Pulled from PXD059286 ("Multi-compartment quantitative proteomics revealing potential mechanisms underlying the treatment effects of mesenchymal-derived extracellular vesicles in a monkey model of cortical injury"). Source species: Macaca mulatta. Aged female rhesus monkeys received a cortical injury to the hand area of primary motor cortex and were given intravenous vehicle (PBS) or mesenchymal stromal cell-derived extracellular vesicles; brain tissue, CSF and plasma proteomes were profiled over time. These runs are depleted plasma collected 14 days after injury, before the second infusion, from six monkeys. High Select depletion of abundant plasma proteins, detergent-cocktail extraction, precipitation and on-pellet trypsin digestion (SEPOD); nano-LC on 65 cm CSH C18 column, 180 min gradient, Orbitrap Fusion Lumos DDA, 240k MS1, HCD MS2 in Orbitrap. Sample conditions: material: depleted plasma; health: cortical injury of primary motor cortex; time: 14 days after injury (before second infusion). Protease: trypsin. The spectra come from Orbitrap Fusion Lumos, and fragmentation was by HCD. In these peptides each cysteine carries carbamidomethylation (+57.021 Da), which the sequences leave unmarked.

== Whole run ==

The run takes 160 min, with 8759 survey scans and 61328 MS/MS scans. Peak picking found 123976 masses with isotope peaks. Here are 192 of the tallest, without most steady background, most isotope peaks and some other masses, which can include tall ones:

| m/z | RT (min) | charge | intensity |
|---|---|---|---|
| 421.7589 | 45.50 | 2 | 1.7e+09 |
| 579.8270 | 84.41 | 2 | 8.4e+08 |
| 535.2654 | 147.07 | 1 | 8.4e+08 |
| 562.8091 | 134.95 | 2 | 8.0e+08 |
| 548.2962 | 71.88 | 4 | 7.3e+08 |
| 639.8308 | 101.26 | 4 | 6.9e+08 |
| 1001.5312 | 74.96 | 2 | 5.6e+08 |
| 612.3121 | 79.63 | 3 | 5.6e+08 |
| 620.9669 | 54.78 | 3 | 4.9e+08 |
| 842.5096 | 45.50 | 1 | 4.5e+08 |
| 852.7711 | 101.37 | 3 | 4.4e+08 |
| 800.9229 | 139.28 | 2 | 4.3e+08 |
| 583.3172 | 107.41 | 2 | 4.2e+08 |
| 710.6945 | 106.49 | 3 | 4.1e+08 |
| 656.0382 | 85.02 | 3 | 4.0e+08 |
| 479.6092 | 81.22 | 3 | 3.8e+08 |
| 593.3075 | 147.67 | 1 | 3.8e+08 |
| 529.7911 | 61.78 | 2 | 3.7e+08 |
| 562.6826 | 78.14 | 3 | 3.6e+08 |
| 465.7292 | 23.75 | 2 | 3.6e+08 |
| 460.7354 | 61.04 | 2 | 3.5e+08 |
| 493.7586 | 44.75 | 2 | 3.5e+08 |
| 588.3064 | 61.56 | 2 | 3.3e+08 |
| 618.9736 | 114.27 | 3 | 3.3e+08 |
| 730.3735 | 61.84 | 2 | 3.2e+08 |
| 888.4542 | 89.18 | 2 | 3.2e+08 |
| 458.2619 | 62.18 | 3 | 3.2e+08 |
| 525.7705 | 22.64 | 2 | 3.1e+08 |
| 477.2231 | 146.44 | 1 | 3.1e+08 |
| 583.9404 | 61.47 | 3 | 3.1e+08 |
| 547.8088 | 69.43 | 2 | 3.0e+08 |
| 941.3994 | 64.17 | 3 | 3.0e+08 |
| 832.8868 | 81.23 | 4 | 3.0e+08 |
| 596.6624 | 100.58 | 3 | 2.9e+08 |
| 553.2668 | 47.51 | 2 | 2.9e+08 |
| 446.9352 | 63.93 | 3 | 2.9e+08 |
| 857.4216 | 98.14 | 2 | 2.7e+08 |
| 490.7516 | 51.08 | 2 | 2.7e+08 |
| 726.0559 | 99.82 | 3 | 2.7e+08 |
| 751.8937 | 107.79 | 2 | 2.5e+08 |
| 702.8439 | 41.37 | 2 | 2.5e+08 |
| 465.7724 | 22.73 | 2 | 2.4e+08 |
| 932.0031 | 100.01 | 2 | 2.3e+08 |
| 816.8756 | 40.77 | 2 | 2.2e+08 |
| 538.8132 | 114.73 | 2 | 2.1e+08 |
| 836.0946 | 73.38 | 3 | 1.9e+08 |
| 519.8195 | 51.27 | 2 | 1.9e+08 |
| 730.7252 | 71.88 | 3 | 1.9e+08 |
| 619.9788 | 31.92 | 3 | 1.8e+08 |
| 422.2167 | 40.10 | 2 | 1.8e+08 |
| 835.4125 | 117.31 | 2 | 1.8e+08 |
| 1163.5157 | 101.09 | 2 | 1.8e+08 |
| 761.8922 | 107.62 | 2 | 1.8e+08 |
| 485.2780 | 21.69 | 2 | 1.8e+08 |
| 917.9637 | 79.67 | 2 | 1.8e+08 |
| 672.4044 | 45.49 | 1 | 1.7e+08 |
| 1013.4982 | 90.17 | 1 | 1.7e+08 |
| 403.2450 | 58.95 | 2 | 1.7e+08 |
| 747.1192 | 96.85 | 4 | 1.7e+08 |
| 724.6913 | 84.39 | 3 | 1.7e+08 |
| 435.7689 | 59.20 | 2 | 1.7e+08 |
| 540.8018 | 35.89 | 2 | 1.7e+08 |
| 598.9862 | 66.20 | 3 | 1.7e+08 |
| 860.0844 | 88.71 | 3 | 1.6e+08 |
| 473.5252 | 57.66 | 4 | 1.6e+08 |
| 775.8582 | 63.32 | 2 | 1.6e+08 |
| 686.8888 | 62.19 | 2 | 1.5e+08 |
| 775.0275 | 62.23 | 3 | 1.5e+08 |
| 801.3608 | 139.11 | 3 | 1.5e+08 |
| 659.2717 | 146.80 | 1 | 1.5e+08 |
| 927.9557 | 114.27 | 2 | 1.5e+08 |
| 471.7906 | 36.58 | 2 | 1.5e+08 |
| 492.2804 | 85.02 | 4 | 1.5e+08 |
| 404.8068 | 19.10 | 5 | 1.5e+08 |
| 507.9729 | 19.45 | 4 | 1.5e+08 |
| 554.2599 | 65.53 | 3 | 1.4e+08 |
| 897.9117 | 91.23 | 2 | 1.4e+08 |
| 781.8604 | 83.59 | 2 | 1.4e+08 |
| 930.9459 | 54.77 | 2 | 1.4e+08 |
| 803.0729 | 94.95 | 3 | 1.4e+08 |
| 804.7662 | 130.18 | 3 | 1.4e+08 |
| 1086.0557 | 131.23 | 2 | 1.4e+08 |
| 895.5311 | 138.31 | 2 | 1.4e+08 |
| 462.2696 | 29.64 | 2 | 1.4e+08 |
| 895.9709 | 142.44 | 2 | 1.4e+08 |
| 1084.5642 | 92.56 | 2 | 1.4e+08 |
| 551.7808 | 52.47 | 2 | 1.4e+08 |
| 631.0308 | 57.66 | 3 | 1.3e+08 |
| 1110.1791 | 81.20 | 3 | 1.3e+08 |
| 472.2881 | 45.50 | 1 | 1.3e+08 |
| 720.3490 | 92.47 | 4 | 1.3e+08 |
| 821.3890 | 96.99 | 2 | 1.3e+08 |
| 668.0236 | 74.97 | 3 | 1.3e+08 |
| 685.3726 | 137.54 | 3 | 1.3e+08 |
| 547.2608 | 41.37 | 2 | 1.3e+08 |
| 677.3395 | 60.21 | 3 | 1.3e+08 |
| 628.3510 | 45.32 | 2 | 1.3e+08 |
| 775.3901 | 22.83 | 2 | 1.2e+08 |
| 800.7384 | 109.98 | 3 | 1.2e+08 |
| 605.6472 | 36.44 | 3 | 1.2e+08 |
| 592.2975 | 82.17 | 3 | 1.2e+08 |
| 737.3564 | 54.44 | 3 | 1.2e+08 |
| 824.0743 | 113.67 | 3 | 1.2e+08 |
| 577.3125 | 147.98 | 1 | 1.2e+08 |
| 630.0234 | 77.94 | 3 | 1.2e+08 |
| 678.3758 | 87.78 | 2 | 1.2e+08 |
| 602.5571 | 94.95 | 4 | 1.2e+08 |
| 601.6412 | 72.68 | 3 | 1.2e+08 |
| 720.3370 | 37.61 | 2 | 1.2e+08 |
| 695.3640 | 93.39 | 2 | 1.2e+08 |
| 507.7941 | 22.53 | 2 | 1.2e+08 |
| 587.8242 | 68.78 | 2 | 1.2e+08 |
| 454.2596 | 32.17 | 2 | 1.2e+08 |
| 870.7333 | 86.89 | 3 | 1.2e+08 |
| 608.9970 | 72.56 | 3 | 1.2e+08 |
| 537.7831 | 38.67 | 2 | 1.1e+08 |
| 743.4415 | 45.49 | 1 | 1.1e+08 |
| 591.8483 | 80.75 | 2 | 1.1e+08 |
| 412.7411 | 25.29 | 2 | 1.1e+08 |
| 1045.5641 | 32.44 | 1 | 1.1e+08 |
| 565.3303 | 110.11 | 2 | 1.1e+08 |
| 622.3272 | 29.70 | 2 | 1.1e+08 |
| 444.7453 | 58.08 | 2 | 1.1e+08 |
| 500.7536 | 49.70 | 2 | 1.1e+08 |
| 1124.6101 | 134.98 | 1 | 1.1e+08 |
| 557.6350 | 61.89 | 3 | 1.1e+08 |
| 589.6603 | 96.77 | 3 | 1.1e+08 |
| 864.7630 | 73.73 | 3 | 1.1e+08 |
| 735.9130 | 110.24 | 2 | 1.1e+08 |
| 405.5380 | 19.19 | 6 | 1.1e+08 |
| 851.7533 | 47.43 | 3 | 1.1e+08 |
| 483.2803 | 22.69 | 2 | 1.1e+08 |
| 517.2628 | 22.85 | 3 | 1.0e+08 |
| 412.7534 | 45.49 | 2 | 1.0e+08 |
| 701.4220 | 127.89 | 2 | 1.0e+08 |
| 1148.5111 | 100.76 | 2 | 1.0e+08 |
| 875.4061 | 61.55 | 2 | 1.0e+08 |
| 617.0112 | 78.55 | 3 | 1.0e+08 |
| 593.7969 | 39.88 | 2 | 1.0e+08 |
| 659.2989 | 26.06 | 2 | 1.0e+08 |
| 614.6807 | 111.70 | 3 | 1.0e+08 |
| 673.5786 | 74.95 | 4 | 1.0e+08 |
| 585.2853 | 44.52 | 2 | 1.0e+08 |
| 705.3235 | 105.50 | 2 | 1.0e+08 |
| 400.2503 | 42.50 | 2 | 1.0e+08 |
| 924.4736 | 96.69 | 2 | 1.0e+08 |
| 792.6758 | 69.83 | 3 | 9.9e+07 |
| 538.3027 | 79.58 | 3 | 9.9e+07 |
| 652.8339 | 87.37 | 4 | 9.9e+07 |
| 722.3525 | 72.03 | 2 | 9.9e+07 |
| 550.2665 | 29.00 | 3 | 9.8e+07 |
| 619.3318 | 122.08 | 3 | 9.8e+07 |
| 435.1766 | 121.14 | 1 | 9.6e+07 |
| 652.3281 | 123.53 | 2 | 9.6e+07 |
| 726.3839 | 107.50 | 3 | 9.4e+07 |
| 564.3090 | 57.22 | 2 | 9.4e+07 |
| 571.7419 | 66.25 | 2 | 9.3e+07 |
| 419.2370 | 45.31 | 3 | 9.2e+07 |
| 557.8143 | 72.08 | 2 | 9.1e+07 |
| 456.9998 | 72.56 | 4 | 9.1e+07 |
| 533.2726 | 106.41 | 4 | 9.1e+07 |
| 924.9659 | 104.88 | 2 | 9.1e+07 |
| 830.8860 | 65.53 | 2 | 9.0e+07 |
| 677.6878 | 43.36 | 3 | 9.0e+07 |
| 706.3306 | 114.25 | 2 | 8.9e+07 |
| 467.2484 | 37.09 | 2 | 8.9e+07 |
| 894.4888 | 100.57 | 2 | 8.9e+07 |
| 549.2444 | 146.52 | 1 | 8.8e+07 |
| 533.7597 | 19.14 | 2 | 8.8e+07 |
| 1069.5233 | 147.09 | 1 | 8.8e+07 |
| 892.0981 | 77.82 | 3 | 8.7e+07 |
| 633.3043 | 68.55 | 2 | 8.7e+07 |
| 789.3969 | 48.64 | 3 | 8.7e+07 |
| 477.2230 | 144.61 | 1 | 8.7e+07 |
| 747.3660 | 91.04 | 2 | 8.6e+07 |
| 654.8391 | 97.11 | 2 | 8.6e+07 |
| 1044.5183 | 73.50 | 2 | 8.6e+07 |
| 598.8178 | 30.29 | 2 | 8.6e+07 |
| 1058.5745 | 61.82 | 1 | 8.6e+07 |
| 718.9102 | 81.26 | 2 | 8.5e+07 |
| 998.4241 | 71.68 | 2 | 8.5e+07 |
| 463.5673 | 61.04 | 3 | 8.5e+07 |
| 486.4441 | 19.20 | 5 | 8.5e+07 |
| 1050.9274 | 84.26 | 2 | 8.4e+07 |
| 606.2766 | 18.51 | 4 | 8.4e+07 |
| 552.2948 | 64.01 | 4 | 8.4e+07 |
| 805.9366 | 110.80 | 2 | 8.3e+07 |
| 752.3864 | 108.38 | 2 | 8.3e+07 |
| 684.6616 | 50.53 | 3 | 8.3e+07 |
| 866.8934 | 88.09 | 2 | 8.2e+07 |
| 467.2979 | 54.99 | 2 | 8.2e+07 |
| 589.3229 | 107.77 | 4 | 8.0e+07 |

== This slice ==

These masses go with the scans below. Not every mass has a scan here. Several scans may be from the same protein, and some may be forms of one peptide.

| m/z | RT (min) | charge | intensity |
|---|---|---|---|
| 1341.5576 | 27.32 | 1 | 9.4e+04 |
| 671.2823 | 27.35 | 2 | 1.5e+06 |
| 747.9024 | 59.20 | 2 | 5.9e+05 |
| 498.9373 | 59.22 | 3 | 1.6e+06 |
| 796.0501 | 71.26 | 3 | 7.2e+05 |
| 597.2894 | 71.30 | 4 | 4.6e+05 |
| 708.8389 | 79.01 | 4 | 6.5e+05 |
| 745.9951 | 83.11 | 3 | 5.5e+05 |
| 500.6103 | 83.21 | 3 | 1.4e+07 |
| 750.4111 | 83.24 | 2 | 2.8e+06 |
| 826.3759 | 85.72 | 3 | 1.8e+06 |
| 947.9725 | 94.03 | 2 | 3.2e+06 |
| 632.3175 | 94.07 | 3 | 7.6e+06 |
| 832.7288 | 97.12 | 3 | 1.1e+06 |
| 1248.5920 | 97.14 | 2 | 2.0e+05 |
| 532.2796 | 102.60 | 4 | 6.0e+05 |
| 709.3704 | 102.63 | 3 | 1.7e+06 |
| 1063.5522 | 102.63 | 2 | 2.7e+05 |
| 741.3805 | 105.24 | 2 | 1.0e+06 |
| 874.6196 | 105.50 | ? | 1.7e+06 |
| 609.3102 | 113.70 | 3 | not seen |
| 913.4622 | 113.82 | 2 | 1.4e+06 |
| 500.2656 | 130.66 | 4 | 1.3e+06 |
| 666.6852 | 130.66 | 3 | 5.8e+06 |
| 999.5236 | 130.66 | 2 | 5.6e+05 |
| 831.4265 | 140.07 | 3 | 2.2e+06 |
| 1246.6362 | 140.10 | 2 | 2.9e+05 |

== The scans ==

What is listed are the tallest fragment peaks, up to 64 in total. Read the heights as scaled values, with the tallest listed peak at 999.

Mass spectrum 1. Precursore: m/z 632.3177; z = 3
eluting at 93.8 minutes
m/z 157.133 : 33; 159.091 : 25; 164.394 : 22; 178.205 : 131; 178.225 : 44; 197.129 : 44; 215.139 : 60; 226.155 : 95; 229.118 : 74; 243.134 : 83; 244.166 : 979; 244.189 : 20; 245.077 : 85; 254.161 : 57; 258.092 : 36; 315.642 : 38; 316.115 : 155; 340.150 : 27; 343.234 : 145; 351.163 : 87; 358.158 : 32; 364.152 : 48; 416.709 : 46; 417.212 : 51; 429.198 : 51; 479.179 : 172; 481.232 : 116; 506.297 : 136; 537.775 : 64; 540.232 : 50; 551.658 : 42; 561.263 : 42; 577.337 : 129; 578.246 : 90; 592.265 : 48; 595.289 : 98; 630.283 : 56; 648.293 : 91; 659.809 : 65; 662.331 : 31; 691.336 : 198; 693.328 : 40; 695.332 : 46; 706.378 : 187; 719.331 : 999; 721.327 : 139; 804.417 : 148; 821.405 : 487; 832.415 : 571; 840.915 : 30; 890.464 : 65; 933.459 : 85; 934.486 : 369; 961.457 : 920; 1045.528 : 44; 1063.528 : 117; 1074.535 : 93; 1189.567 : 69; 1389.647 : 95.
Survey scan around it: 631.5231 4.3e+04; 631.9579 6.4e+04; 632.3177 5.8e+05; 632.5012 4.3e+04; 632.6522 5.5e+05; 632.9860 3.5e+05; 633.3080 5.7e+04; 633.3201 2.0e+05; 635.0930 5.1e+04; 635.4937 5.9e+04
Peak identities: 244.166 y2 +PK; 343.234 y3 +V; 506.297 y4 +Y; 577.337 y5 +A; 706.378 y6 +E; 821.405 y7 +D; 934.486 y8 +L; 1063.528 y9 +E; 254.161 b2 +RP; 561.263 b4 +CF; 648.293 b5 +S; 719.331 b6 +A; 832.415 b7 +L; 416.709 b7(2+); 961.457 b8 +E; 481.232 b8(2+); 1074.535 b9 +L; 537.775 b9(2+); 1189.567 b10 +D; 595.289 b10(2+); 659.809 b11(2+) +E; 1389.647 b12 +A; 695.332 b12(2+); 226.155 y2-H2O; 1045.528 y9-H2O; 630.283 b5-H2O; 315.642 b5-H2O(2+); 351.163 b6-H2O(2+); 691.336 a6; 804.417 a7; 933.459 a8; 197.129 int(VP); 215.139 int(LE-CO); 229.118 int(LD); 243.134 int(LE); 245.077 int(DE); 258.092 int(PC); 316.115 int(DEA); 364.152 int(EAY); 429.198 int(LDEA); 479.179 int(DEAY)
Sequences that fit:
1) RPCFSALELDEAYVPK, probability 0.99
From: Albumin (ALB, Q28522)

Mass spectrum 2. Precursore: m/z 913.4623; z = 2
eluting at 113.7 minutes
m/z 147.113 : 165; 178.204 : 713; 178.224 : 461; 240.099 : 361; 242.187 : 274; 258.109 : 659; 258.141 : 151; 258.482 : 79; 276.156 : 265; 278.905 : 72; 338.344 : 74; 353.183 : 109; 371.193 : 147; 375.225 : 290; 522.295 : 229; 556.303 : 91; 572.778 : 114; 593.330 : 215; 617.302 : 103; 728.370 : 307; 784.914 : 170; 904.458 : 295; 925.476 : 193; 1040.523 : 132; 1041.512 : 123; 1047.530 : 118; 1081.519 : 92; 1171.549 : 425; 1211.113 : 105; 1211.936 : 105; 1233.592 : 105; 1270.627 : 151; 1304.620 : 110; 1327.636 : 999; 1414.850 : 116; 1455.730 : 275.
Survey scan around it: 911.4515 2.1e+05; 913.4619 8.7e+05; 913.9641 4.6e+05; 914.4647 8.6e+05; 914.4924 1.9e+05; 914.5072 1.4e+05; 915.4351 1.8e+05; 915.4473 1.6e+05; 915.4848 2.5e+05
Peak identities: 147.113 y1 +K; 276.156 y2 +E; 375.225 y3 +V; 522.295 y4 +F; 593.330 y5 +A; 925.476 y8 +NFA; 1171.549 y10 +MD; 1270.627 y11 +V; 1327.636 y12 +G; 1455.730 y13 +K; 728.370 y13(2+); 784.914 y14(2+) +L; 258.109 b2 +EQ; 371.193 b3 +L; 556.303 b5 +KG; 1233.592 b11; 617.302 b11(2+); 1304.620 b12 +A; 258.141 y2-H2O; 240.099 b2-H2O; 353.183 b3-H2O; 572.778 b10-H2O(2+); 904.458 precursor-H2O(2+); 242.187 int(LK)
Sequences that fit:
1) EQLKGVMDNFAAFVEK, probability 0.99
From: Albumin (ALB, Q28522)

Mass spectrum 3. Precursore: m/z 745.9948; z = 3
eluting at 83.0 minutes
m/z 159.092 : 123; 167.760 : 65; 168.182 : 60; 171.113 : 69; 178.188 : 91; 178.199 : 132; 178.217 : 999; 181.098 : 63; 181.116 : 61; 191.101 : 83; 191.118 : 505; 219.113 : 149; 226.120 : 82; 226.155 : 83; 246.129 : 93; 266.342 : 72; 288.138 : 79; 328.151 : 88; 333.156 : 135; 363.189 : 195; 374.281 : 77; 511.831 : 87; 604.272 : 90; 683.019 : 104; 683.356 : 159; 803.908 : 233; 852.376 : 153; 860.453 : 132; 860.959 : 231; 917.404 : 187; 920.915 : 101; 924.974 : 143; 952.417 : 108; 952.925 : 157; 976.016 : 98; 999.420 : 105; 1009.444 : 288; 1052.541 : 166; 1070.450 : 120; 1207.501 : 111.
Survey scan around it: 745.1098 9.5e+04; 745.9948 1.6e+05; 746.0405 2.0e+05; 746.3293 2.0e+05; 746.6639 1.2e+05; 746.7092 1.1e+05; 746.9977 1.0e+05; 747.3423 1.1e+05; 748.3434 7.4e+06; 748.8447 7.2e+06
Peak identities: 363.189 y3 +SEK; 999.420 y8; 1070.450 y9 +A; 1207.501 y10 +H; 852.376 y14(2+); 952.417 y16(2+) +AE; 1009.444 y17(2+) +N; 219.113 b2 +AF; 333.156 b3 +N; 191.118 a2; 952.925 y16(2+) M+1
Sequences that fit:
1) AFNAETFTFHADM(+15.99)CTLSEK, probability 0.90
From: Albumin (ALB, Q28522)

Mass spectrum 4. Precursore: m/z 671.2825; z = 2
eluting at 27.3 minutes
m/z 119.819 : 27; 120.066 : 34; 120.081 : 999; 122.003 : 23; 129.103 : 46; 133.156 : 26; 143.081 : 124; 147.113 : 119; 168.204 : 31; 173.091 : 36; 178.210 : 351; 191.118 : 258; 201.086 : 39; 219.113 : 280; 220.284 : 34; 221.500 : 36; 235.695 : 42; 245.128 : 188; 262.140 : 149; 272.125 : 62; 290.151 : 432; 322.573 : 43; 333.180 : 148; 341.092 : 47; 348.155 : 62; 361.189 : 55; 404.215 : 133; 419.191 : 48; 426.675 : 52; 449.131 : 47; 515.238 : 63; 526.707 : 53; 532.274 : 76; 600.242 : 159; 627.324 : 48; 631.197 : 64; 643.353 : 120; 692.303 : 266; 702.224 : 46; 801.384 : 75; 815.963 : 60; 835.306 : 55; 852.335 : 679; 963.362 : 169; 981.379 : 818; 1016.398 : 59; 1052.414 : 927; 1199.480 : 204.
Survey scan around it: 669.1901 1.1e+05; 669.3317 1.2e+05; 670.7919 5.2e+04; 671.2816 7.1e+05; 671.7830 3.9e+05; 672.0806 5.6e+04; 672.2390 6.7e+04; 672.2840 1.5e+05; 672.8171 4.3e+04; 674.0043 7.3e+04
Peak identities: 147.113 y1 +K; 262.140 y2 +D; 333.180 y3 +A; 404.215 y4 +A; 532.274 y5 +Q; 692.303 y6 +C; 852.335 y7 +C; 426.675 y7(2+); 981.379 y8 +E; 1052.414 y9 +A; 526.707 y9(2+); 1199.480 y10 +F; 600.242 y10(2+); 143.081 b2 +AA; 290.151 b3 +F; 361.189 b4 +A; 129.103 y1-H2O; 835.306 y7-NH3; 963.362 y8-H2O; 173.091 int(AE-CO); 191.118 int(AF-CO); 201.086 int(AE); 219.113 int(AF); 348.155 int(FAE); 419.191 int(AFAE); 449.131 int(CCQ); 120.081 imm(F)
Sequences that fit:
1) AAFAECCQAADK, probability 0.99
From: Albumin (ALB, Q28522)

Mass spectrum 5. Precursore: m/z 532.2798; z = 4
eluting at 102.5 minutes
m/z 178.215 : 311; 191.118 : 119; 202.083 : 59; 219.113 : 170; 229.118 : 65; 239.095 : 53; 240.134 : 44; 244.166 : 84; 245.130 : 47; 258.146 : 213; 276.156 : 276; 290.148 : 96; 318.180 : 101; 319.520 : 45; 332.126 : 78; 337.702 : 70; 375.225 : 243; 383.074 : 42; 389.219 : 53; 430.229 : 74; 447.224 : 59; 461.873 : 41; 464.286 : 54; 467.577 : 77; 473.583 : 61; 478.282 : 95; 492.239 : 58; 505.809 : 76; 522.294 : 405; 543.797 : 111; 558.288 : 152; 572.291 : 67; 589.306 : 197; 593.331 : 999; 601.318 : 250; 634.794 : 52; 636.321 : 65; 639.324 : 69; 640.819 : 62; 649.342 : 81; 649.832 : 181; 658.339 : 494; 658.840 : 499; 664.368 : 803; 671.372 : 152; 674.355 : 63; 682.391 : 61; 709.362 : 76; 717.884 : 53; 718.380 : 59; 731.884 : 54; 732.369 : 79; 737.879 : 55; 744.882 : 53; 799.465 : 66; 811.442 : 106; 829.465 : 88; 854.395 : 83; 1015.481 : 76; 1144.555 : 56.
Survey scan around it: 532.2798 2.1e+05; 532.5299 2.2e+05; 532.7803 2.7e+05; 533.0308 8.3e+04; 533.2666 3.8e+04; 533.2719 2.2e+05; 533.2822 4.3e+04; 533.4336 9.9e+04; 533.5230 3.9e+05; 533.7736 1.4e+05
Against scan 2, the neutral mass is about 300.18 Da heavier. The peaks in common include scan 2's y2, y3, y4 and y5. Shifted by that mass: scan 2's b2 to 558.288 (b5 here), b3 to 671.372 (b6 here).
Peak identities: 276.156 y2 +EK; 375.225 y3 +V; 522.294 y4 +F; 593.331 y5 +A; 664.368 y6 +A; 811.442 y7 +F; 430.229 b4; 558.288 b5 +Q; 671.372 b6 +L; 799.465 b7 +K; 478.282 b9(2+) +GV; 543.797 b10(2+) +M; 601.318 b11(2+) +D; 658.339 b12(2+) +N; 731.884 b13(2+) +F; 258.146 y2-H2O; 649.342 b12-H2O(2+); 649.832 b12-NH3(2+); 191.118 int(FA-CO); 219.113 int(FA); 229.118 int(VE); 290.148 int(FAA); 318.180 int(AFV); 389.219 int(AAFV); 447.224 int(AFVE); 658.840 b12(2+) M+1
Sequences that fit:
1) ATKEQLKGVMDNFAAFVEK, probability 0.99
From: Albumin (ALB, Q28522)

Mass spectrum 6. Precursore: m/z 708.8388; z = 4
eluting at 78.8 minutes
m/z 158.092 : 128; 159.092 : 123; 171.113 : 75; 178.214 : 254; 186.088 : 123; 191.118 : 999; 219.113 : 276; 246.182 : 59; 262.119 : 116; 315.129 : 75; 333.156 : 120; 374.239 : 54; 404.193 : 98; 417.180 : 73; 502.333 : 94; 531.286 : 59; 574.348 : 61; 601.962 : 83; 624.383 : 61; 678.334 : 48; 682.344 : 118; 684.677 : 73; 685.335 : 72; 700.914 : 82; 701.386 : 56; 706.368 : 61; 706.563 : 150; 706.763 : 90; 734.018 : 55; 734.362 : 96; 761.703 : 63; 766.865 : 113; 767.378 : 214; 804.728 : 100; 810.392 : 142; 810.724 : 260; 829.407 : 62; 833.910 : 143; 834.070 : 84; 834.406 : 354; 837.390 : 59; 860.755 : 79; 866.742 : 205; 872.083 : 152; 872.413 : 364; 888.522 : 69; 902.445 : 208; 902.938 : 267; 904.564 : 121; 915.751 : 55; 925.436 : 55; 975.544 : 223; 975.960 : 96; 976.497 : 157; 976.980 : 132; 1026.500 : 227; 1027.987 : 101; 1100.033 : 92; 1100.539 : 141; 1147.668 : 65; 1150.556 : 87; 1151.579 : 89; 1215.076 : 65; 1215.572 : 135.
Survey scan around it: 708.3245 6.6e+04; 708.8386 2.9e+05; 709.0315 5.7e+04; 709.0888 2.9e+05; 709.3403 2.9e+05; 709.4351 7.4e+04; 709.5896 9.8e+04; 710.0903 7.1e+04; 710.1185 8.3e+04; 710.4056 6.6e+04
Compared with scan 3, the neutral mass is about 596.36 Da heavier. Shared peaks include scan 3's b2 and b3. Moved by the same mass, divided by the ion's charge: that scan's y14(2+) to 1150.556 (y19(2+) here).
Peak identities: 246.182 y2 +VK; 374.239 y3 +Q; 502.333 y4 +K; 888.522 y7 +EKE; 975.544 y8 +S; 833.910 y14(2+); 902.445 y15(2+) +H; 601.962 y15(3+); 1026.500 y17(2+) +TF; 684.677 y17(3+); 1100.033 y18(2+) +F; 1150.556 y19(2+) +T; 767.378 y19(3+); 1215.076 y20(2+) +E; 810.392 y20(3+); 834.070 y21(3+) +A; 872.083 y22(3+) +N; 219.113 b2 +AF; 333.156 b3 +N; 404.193 b4 +A; 191.118 a2; 158.092 int(NA-CO); 186.088 int(NA); 262.119 int(FN); 315.129 int(NAE); 810.724 y20(3+) M+1; 872.413 y22(3+) M+1; 1100.539 y18(2+) M+1; 1215.572 y20(2+) M+1
Sequences that fit:
1) AFNAETFTFHADMCTLSEKEKQVK, probability 0.99
From: Albumin (ALB, Q28522)

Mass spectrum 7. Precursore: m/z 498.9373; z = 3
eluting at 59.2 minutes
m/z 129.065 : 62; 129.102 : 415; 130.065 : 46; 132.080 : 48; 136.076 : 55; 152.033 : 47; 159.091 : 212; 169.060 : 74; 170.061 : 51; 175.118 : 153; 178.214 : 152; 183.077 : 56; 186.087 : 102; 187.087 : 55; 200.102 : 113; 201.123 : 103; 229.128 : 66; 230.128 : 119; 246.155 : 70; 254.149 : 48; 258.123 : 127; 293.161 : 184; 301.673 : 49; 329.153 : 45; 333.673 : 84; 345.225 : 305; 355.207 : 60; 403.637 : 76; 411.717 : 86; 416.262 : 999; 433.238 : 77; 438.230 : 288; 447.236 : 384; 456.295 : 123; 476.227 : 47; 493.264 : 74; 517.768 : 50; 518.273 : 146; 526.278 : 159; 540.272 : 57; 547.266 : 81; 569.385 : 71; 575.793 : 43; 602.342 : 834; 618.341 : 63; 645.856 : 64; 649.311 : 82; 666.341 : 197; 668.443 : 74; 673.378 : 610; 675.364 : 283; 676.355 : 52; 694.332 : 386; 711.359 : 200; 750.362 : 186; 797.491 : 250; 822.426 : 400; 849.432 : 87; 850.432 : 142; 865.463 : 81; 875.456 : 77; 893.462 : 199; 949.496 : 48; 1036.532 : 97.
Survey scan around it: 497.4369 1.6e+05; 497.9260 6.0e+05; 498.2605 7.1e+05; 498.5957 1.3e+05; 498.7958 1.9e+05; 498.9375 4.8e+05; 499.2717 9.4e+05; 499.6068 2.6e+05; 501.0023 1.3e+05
Peak identities: 175.118 y1 +R; 246.155 y2 +A; 345.225 y3 +V; 416.262 y4 +A; 602.342 y5 +W; 301.673 y5(2+); 673.378 y6 +A; 645.856 y11(2+); 476.227 b4; 547.266 b5 +A; 694.332 b6 +F; 822.426 b7 +K; 411.717 b7(2+); 893.462 b8 +A; 447.236 b8(2+); 540.272 b9(2+) +W; 575.793 b10(2+) +A; 229.128 y2-NH3; 293.161 y5-NH3(2+); 187.087 b2-H2O; 875.456 b8-H2O; 438.230 b8-H2O(2+); 666.341 a6; 865.463 a8; 493.264 precursor-NH3(3+); 230.128 int(AW-CO); 258.123 int(AW); 159.091 imm(W)
Sequences that fit:
1) FGDRAFKAWAVAR, probability 0.99
From: Albumin (ALB, Q28522)
Looks chimeric with: GQGTLSVVTMYHAK [z=3] - 186.087 b2; 355.207 y3; 518.273 y4; 649.311 y5; 750.362 y6; 849.432 y7

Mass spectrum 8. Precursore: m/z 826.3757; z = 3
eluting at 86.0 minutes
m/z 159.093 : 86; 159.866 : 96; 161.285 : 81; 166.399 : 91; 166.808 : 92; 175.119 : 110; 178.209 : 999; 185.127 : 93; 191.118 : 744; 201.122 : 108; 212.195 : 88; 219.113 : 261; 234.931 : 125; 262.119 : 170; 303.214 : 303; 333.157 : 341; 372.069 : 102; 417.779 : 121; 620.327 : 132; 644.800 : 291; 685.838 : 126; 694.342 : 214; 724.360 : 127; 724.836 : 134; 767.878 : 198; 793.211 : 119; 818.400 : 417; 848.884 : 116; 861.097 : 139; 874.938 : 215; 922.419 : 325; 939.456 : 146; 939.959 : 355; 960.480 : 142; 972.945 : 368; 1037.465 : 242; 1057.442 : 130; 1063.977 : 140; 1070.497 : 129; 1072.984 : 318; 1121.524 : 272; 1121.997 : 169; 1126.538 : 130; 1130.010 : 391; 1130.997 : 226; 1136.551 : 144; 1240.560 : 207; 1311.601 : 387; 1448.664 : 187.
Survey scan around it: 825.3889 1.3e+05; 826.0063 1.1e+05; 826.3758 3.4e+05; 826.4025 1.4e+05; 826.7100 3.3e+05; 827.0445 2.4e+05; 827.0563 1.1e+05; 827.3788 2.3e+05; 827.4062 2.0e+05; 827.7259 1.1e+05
Relative to scan 6, this peptide measures about 355.22 Da lighter. Shared peaks include that scan's b2 and b3. Moved by the same mass, divided by the ion's charge: scan 6's y8 to 620.327 (y5 here), y15(2+) to 724.836 (y12(2+) here), y17(2+) to 848.884 (y14(2+) here), y18(2+) to 922.419 (y15(2+) here), y19(2+) to 972.945 (y16(2+) here).
Peak identities: 620.327 y5; 1240.560 y10; 1311.601 y11 +A; 1448.664 y12 +H; 724.836 y12(2+); 848.884 y14(2+) +TF; 922.419 y15(2+) +F; 972.945 y16(2+) +T; 1037.465 y17(2+) +E; 1072.984 y18(2+) +A; 1130.010 y19(2+) +N; 219.113 b2 +AF; 333.157 b3 +N; 1063.977 y18-H2O(2+); 191.118 a2; 201.122 int(LS); 262.119 int(FN)
Sequences that fit:
1) AFNAETFTFHADMCTLSEKEK, probability 0.99
From: Albumin (ALB, Q28522)

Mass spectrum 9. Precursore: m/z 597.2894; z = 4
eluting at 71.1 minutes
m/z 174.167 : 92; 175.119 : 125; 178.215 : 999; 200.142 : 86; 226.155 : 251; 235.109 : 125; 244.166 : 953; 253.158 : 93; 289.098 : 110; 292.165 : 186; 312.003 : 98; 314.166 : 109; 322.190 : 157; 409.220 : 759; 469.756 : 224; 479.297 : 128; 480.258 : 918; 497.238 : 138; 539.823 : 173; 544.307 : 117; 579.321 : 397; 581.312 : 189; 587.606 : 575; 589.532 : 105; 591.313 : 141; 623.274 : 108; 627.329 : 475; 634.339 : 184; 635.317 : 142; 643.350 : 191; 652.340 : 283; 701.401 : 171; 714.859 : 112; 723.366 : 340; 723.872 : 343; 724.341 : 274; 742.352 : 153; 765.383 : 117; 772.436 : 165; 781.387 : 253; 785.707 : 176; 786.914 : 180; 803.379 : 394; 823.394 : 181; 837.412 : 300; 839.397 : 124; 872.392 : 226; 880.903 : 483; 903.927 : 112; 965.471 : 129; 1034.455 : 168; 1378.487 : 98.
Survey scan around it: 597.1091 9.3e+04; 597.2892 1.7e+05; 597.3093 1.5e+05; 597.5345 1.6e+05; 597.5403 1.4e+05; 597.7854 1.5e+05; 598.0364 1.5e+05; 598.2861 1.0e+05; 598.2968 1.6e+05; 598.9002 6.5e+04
Peak identities: 244.166 y2 +PK; 701.401 y6; 772.436 y7 +A; 579.321 y11(2+); 643.350 y12(2+) +Q; 723.366 y13(2+) +C; 803.379 y14(2+) +C; 292.165 b2 +YK; 581.312 b5 +AAF; 652.340 b6 +A; 781.387 b7 +E; 226.155 y2-H2O; 714.859 y13-NH3(2+); 634.339 b6-H2O; 635.317 b6-NH3; 723.872 y13(2+) M+1
Sequences that fit:
1) YKAAFAECCQAADKAACLLPK, probability 0.99
From: Albumin (ALB, Q28522)

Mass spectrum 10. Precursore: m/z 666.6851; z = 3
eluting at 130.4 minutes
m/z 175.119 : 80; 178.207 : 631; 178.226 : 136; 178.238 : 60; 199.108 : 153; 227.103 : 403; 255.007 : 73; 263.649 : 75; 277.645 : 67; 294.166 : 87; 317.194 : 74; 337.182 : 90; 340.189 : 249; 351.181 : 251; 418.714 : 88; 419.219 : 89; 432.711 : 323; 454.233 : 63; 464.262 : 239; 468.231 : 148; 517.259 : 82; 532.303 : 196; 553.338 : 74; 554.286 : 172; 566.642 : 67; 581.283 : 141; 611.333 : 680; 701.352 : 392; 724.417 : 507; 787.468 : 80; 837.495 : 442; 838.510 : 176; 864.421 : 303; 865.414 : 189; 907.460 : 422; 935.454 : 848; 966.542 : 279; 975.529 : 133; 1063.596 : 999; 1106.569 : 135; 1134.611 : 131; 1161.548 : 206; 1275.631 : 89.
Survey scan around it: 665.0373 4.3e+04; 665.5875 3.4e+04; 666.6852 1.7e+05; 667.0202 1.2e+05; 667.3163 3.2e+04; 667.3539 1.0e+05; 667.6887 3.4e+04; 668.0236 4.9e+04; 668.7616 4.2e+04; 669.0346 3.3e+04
Peak identities: 175.119 y1 +R; 317.194 y3 +AA; 464.262 y4 +F; 611.333 y5 +F; 724.417 y6 +L; 837.495 y7 +L; 966.542 y8 +E; 1063.596 y9 +P; 532.303 y9(2+); 294.166 b2 +RH; 554.286 b4 +PY; 277.645 b4(2+); 701.352 b5 +F; 351.181 b5(2+); 864.421 b6 +Y; 432.711 b6(2+); 935.454 b7 +A; 468.231 b7(2+); 1161.548 b9 +PE; 581.283 b9(2+); 907.460 a7; 199.108 int(PE-CO); 227.103 int(PE); 340.189 int(PEL)
Sequences that fit:
1) RHPYFYAPELLFFAAR, probability 0.99
From: Albumin (ALB, Q28522)

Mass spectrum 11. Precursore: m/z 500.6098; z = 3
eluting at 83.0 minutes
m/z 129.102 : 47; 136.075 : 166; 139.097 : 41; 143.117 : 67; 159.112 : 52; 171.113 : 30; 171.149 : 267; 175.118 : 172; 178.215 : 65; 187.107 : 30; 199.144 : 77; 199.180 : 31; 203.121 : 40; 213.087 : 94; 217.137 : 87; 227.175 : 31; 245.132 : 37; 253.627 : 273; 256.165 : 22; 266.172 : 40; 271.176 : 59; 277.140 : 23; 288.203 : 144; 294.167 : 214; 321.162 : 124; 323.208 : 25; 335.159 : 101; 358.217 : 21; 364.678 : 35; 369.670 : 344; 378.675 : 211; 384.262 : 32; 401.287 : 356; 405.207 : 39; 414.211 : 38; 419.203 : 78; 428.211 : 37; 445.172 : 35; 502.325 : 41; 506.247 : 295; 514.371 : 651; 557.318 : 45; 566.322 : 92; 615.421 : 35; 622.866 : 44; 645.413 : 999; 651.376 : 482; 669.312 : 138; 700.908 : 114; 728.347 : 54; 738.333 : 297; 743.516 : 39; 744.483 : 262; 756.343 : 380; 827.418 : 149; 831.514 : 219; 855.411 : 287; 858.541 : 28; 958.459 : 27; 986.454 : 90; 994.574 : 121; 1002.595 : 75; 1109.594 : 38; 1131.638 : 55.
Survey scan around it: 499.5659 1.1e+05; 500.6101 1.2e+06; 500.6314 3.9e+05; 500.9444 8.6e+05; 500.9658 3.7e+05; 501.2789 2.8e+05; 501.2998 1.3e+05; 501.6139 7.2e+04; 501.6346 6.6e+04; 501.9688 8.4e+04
Peak identities: 175.118 y1 +R; 288.203 y2 +L; 401.287 y3 +L; 514.371 y4 +L; 645.413 y5 +M; 323.208 y5(2+); 744.483 y6 +V; 831.514 y7 +S; 994.574 y8 +Y; 1109.594 y9 +D; 294.167 b2 +RH; 506.247 b4 +PD; 253.627 b4(2+); 669.312 b5 +Y; 335.159 b5(2+); 756.343 b6 +S; 378.675 b6(2+); 855.411 b7 +V; 428.211 b7(2+); 986.454 b8 +M; 271.176 y2-NH3; 384.262 y3-NH3; 277.140 b2-NH3; 187.107 b3-H2O(2+); 738.333 b6-H2O; 369.670 b6-H2O(2+); 419.203 b7-H2O(2+); 266.172 a2; 728.347 a6; 827.418 a7; 958.459 a8; 199.180 int(LL-CO); 213.087 int(PD); 217.137 int(ML-CO); 227.175 int(LL); 245.132 int(ML); 358.217 int(MLL); 136.075 imm(Y)
Sequences that fit:
1) RHPDYSVMLLLR, probability 0.99
From: Albumin (ALB, Q28522)

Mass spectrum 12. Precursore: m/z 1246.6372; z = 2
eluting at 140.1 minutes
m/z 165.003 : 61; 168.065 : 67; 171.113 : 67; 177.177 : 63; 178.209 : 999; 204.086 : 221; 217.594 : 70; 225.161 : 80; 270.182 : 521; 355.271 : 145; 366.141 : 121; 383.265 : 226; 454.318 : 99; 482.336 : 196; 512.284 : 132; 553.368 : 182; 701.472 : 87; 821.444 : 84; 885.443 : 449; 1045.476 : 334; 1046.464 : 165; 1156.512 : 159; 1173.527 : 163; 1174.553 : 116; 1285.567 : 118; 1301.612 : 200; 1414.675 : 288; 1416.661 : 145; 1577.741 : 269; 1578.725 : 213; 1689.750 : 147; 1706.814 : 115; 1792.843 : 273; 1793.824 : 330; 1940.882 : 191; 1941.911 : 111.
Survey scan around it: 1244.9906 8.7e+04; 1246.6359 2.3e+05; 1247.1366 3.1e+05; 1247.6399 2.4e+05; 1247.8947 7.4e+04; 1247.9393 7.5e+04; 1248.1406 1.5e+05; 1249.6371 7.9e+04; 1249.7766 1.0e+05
Peak identities: 512.284 y4; 885.443 y7 +PFE; 1045.476 y8 +C; 1173.527 y9 +Q; 1301.612 y10 +Q; 1414.675 y11 +L; 1577.741 y12 +Y; 1792.843 y14 +SQ; 171.113 b2 +GL; 270.182 b3 +V; 383.265 b4 +L; 482.336 b5 +V; 553.368 b6 +A; 1156.512 y9-NH3; 355.271 a4
Sequences that fit:
1) GLVLVAFSQYLQQCPFEEHVK, probability 0.99
From: Albumin (ALB, Q28522)

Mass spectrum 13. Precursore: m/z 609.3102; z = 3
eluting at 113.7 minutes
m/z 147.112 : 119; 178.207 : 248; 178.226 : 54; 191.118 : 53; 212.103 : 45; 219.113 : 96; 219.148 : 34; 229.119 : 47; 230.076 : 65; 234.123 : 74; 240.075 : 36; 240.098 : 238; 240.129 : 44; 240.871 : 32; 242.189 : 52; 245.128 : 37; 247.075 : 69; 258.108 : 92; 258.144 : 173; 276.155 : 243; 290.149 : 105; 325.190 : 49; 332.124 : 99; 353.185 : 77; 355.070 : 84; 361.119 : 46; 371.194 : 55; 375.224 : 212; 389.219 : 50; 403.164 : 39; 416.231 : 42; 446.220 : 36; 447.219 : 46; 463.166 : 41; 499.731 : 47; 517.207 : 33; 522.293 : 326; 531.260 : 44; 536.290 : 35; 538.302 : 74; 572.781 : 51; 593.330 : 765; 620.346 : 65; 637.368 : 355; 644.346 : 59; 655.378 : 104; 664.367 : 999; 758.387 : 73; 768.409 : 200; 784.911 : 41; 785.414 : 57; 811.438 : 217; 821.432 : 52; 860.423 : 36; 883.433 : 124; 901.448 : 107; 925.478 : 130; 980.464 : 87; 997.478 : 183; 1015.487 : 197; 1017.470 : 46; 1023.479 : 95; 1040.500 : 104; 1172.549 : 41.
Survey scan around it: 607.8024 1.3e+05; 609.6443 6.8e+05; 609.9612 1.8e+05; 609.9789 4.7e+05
Same neutral mass as scan 2, at another charge and at about the same time. Shared peaks include scan 2's b3, y1, y2, y3, y4, y5, y8 and y14(2+).
Peak identities: 147.112 y1 +K; 276.155 y2 +E; 375.224 y3 +V; 522.293 y4 +F; 593.330 y5 +A; 664.367 y6 +A; 811.438 y7 +F; 925.478 y8 +N; 1040.500 y9 +D; 784.911 y14(2+); 258.108 b2 +EQ; 371.194 b3 +L; 655.378 b6 +KGV; 901.448 b8 +MD; 1015.487 b9 +N; 258.144 y2-H2O; 1023.479 y9-NH3; 240.098 b2-H2O; 353.185 b3-H2O; 538.302 b5-H2O; 637.368 b6-H2O; 768.409 b7-H2O; 883.433 b8-H2O; 997.478 b9-H2O; 499.731 b9-NH3(2+); 572.781 b10-H2O(2+); 191.118 int(FA-CO); 219.113 int(FA); 229.119 int(VE); 230.076 int(DN); 242.189 int(LK); 247.075 int(MD); 290.149 int(FAA); 361.119 int(MDN); 389.219 int(AAFV); 403.164 int(GVMD); 416.231 int(KGVM); 785.414 y14(2+) M+1
Sequences that fit:
1) EQLKGVMDNFAAFVEK, probability 0.99
From: Albumin (ALB, Q28522)

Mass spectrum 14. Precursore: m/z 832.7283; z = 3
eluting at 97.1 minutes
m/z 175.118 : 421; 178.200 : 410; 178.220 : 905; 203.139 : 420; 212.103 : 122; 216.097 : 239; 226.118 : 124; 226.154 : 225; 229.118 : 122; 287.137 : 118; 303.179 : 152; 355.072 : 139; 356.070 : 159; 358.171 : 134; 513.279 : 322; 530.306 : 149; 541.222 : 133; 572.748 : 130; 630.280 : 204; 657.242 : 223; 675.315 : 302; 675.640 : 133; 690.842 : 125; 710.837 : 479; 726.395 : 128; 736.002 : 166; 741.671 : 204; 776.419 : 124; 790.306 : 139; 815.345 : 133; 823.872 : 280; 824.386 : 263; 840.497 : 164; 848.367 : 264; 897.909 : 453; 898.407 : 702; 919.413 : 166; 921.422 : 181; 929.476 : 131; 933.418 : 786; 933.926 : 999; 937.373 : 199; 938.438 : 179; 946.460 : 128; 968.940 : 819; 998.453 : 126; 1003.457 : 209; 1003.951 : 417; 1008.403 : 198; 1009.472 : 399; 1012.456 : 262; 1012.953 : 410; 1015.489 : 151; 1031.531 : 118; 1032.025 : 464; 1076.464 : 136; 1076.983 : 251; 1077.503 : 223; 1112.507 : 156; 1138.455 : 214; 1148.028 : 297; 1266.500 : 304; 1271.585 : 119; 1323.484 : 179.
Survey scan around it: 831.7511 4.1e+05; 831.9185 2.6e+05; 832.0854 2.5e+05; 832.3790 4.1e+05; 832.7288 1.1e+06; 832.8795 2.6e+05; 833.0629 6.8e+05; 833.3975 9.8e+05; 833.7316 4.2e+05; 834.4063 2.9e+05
Peak identities: 203.139 y2 +LA; 630.280 b6; 790.306 b7 +C; 937.373 b8 +F; 1008.403 b9 +A; 1266.500 b11 +EE; 848.367 b15(2+); 897.909 b16(2+) +V; 933.418 b17(2+) +A; 968.940 b18(2+) +A; 1012.456 b19(2+) +S; 530.306 y11-NH3(2+); 541.222 b5-H2O; 1003.457 b19-H2O(2+); 1003.951 b19-NH3(2+); 287.137 int(ASQ); 358.171 int(AASQ); 898.407 b16(2+) M+1; 933.926 b17(2+) M+1; 1012.953 b19(2+) M+1
Sequences that fit:
1) ADDKEACFAEEGPKFVAASQAALA, probability 0.90
From: Albumin (ALB, Q28522)

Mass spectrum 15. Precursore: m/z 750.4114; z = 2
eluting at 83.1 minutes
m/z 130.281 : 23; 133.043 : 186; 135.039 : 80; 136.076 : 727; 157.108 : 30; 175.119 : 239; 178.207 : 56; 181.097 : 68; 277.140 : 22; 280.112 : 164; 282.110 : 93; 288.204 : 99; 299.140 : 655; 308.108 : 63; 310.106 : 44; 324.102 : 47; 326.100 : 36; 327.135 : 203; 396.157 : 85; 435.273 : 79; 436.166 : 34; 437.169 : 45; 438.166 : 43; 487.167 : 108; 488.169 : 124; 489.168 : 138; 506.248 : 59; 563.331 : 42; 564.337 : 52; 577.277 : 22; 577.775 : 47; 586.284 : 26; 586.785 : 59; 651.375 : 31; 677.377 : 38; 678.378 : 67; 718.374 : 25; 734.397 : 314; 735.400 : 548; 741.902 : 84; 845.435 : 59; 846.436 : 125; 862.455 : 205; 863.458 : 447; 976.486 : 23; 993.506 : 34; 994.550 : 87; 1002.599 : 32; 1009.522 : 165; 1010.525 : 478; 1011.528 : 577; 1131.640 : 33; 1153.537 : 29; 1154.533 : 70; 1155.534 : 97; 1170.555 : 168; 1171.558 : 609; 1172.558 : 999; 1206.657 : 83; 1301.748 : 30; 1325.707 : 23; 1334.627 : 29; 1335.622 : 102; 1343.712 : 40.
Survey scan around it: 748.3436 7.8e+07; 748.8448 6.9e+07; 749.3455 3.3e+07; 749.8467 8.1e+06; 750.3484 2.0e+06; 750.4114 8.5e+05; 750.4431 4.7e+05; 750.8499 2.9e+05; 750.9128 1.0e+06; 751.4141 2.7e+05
The same neutral mass as scan 11, at another charge and at about the same time. Recurring here: that scan's b4, y1 and y2.
Peak identities: 175.119 y1 +R; 288.204 y2 +L; 1206.657 y10; 1343.712 y11 +H; 506.248 b4; 1325.707 b11; 157.108 y1-H2O; 277.140 b2-NH3; 741.902 precursor-NH3(2+); 136.076 imm(Y)
Sequences that fit:
1) RHPDYSVMLLLR, probability 0.90
From: Albumin (ALB, Q28522)

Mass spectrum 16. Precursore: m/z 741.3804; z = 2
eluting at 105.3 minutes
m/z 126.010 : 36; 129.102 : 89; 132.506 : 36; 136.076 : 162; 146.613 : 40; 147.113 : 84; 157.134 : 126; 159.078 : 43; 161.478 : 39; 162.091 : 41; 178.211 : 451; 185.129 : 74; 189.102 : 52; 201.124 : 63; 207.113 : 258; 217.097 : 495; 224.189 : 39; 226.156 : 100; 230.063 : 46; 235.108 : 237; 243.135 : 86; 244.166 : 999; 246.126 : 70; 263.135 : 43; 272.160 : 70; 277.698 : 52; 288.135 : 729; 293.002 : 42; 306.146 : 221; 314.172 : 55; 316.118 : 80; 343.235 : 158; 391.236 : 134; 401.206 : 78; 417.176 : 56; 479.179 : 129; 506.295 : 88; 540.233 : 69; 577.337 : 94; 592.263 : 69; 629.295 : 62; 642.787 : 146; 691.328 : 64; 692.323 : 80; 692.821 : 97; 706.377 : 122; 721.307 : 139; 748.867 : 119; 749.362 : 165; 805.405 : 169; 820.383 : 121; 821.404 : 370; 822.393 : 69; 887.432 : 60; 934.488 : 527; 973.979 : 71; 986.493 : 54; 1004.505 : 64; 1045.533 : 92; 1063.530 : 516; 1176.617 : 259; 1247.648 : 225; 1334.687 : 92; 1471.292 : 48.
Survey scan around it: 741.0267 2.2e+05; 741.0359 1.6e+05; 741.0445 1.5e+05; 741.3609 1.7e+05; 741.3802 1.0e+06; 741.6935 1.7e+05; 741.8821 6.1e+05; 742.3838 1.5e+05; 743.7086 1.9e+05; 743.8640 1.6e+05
Compared with scan 1, the neutral mass is about 413.19 Da lighter. Shared peaks include that scan's y2, y3, y4, y5, y6, y7, y8 and y9. Shifted by that mass: scan 1's b5 to 235.108 (b2 here), b6 to 306.146 (b3 here).
Peak identities: 147.113 y1 +K; 244.166 y2 +P; 343.235 y3 +V; 506.295 y4 +Y; 577.337 y5 +A; 706.377 y6 +E; 821.404 y7 +D; 934.488 y8 +L; 1063.530 y9 +E; 1176.617 y10 +L; 1247.648 y11 +A; 1334.687 y12 +S; 235.108 b2 +FS; 306.146 b3 +A; 129.102 y1-H2O; 226.156 y2-H2O; 217.097 b2-H2O; 288.135 b3-H2O; 207.113 a2; 157.134 int(AL-CO); 159.078 int(SA); 185.129 int(AL); 243.135 int(LE); 272.160 int(SAL); 314.172 int(ALE); 401.206 int(SALE); 479.179 int(DEAY); 136.076 imm(Y)
Sequences that fit:
1) FSALELDEAYVPK, probability 0.99
From: Albumin (ALB, Q28522)

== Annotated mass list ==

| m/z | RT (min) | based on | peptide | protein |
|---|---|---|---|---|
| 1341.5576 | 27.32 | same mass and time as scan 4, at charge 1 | AAFAECCQAADK | ALB |
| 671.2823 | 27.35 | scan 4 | AAFAECCQAADK | ALB |
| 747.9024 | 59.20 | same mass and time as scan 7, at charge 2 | FGDRAFKAWAVAR | ALB |
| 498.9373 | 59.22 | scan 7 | FGDRAFKAWAVAR | ALB |
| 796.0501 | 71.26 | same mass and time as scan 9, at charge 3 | YKAAFAECCQAADKAACLLPK | ALB |
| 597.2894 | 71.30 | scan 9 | YKAAFAECCQAADKAACLLPK | ALB |
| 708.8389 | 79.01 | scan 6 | AFNAETFTFHADMCTLSEKEKQVK | ALB |
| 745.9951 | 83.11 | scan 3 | AFNAETFTFHADM(+15.99)CTLSEK | ALB |
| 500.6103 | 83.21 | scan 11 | RHPDYSVMLLLR | ALB |
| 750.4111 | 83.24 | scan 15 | RHPDYSVMLLLR | ALB |
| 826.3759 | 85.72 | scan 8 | AFNAETFTFHADMCTLSEKEK | ALB |
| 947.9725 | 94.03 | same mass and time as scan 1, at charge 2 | RPCFSALELDEAYVPK | ALB |
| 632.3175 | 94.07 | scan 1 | RPCFSALELDEAYVPK | ALB |
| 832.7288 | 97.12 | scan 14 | ADDKEACFAEEGPKFVAASQAALA | ALB |
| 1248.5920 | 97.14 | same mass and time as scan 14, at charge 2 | ADDKEACFAEEGPKFVAASQAALA | ALB |
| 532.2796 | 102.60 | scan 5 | ATKEQLKGVMDNFAAFVEK | ALB |
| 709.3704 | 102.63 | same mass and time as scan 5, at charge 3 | ATKEQLKGVMDNFAAFVEK | ALB |
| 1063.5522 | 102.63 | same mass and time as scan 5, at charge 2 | ATKEQLKGVMDNFAAFVEK | ALB |
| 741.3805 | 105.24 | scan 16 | FSALELDEAYVPK | ALB |
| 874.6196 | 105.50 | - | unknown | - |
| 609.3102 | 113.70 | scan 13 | EQLKGVMDNFAAFVEK | ALB |
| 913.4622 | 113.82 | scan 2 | EQLKGVMDNFAAFVEK | ALB |
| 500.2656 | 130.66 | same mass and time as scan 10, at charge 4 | RHPYFYAPELLFFAAR | ALB |
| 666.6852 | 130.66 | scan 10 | RHPYFYAPELLFFAAR | ALB |
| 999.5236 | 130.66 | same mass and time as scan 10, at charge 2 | RHPYFYAPELLFFAAR | ALB |
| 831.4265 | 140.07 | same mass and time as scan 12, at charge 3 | GLVLVAFSQYLQQCPFEEHVK | ALB |
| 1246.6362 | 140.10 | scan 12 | GLVLVAFSQYLQQCPFEEHVK | ALB |

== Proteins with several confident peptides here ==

- Scans 1, 2, 3, 4, 5, 6, 7, 8, 9, 10, 11, 12, 13, 14, 15 and 16: 14 peptides of Albumin (ALB, Q28522). These scans cover residues 37-57, 161-197, 222-234, 353-364, 501-540, 555-573 and 577-600 of its 600 residues.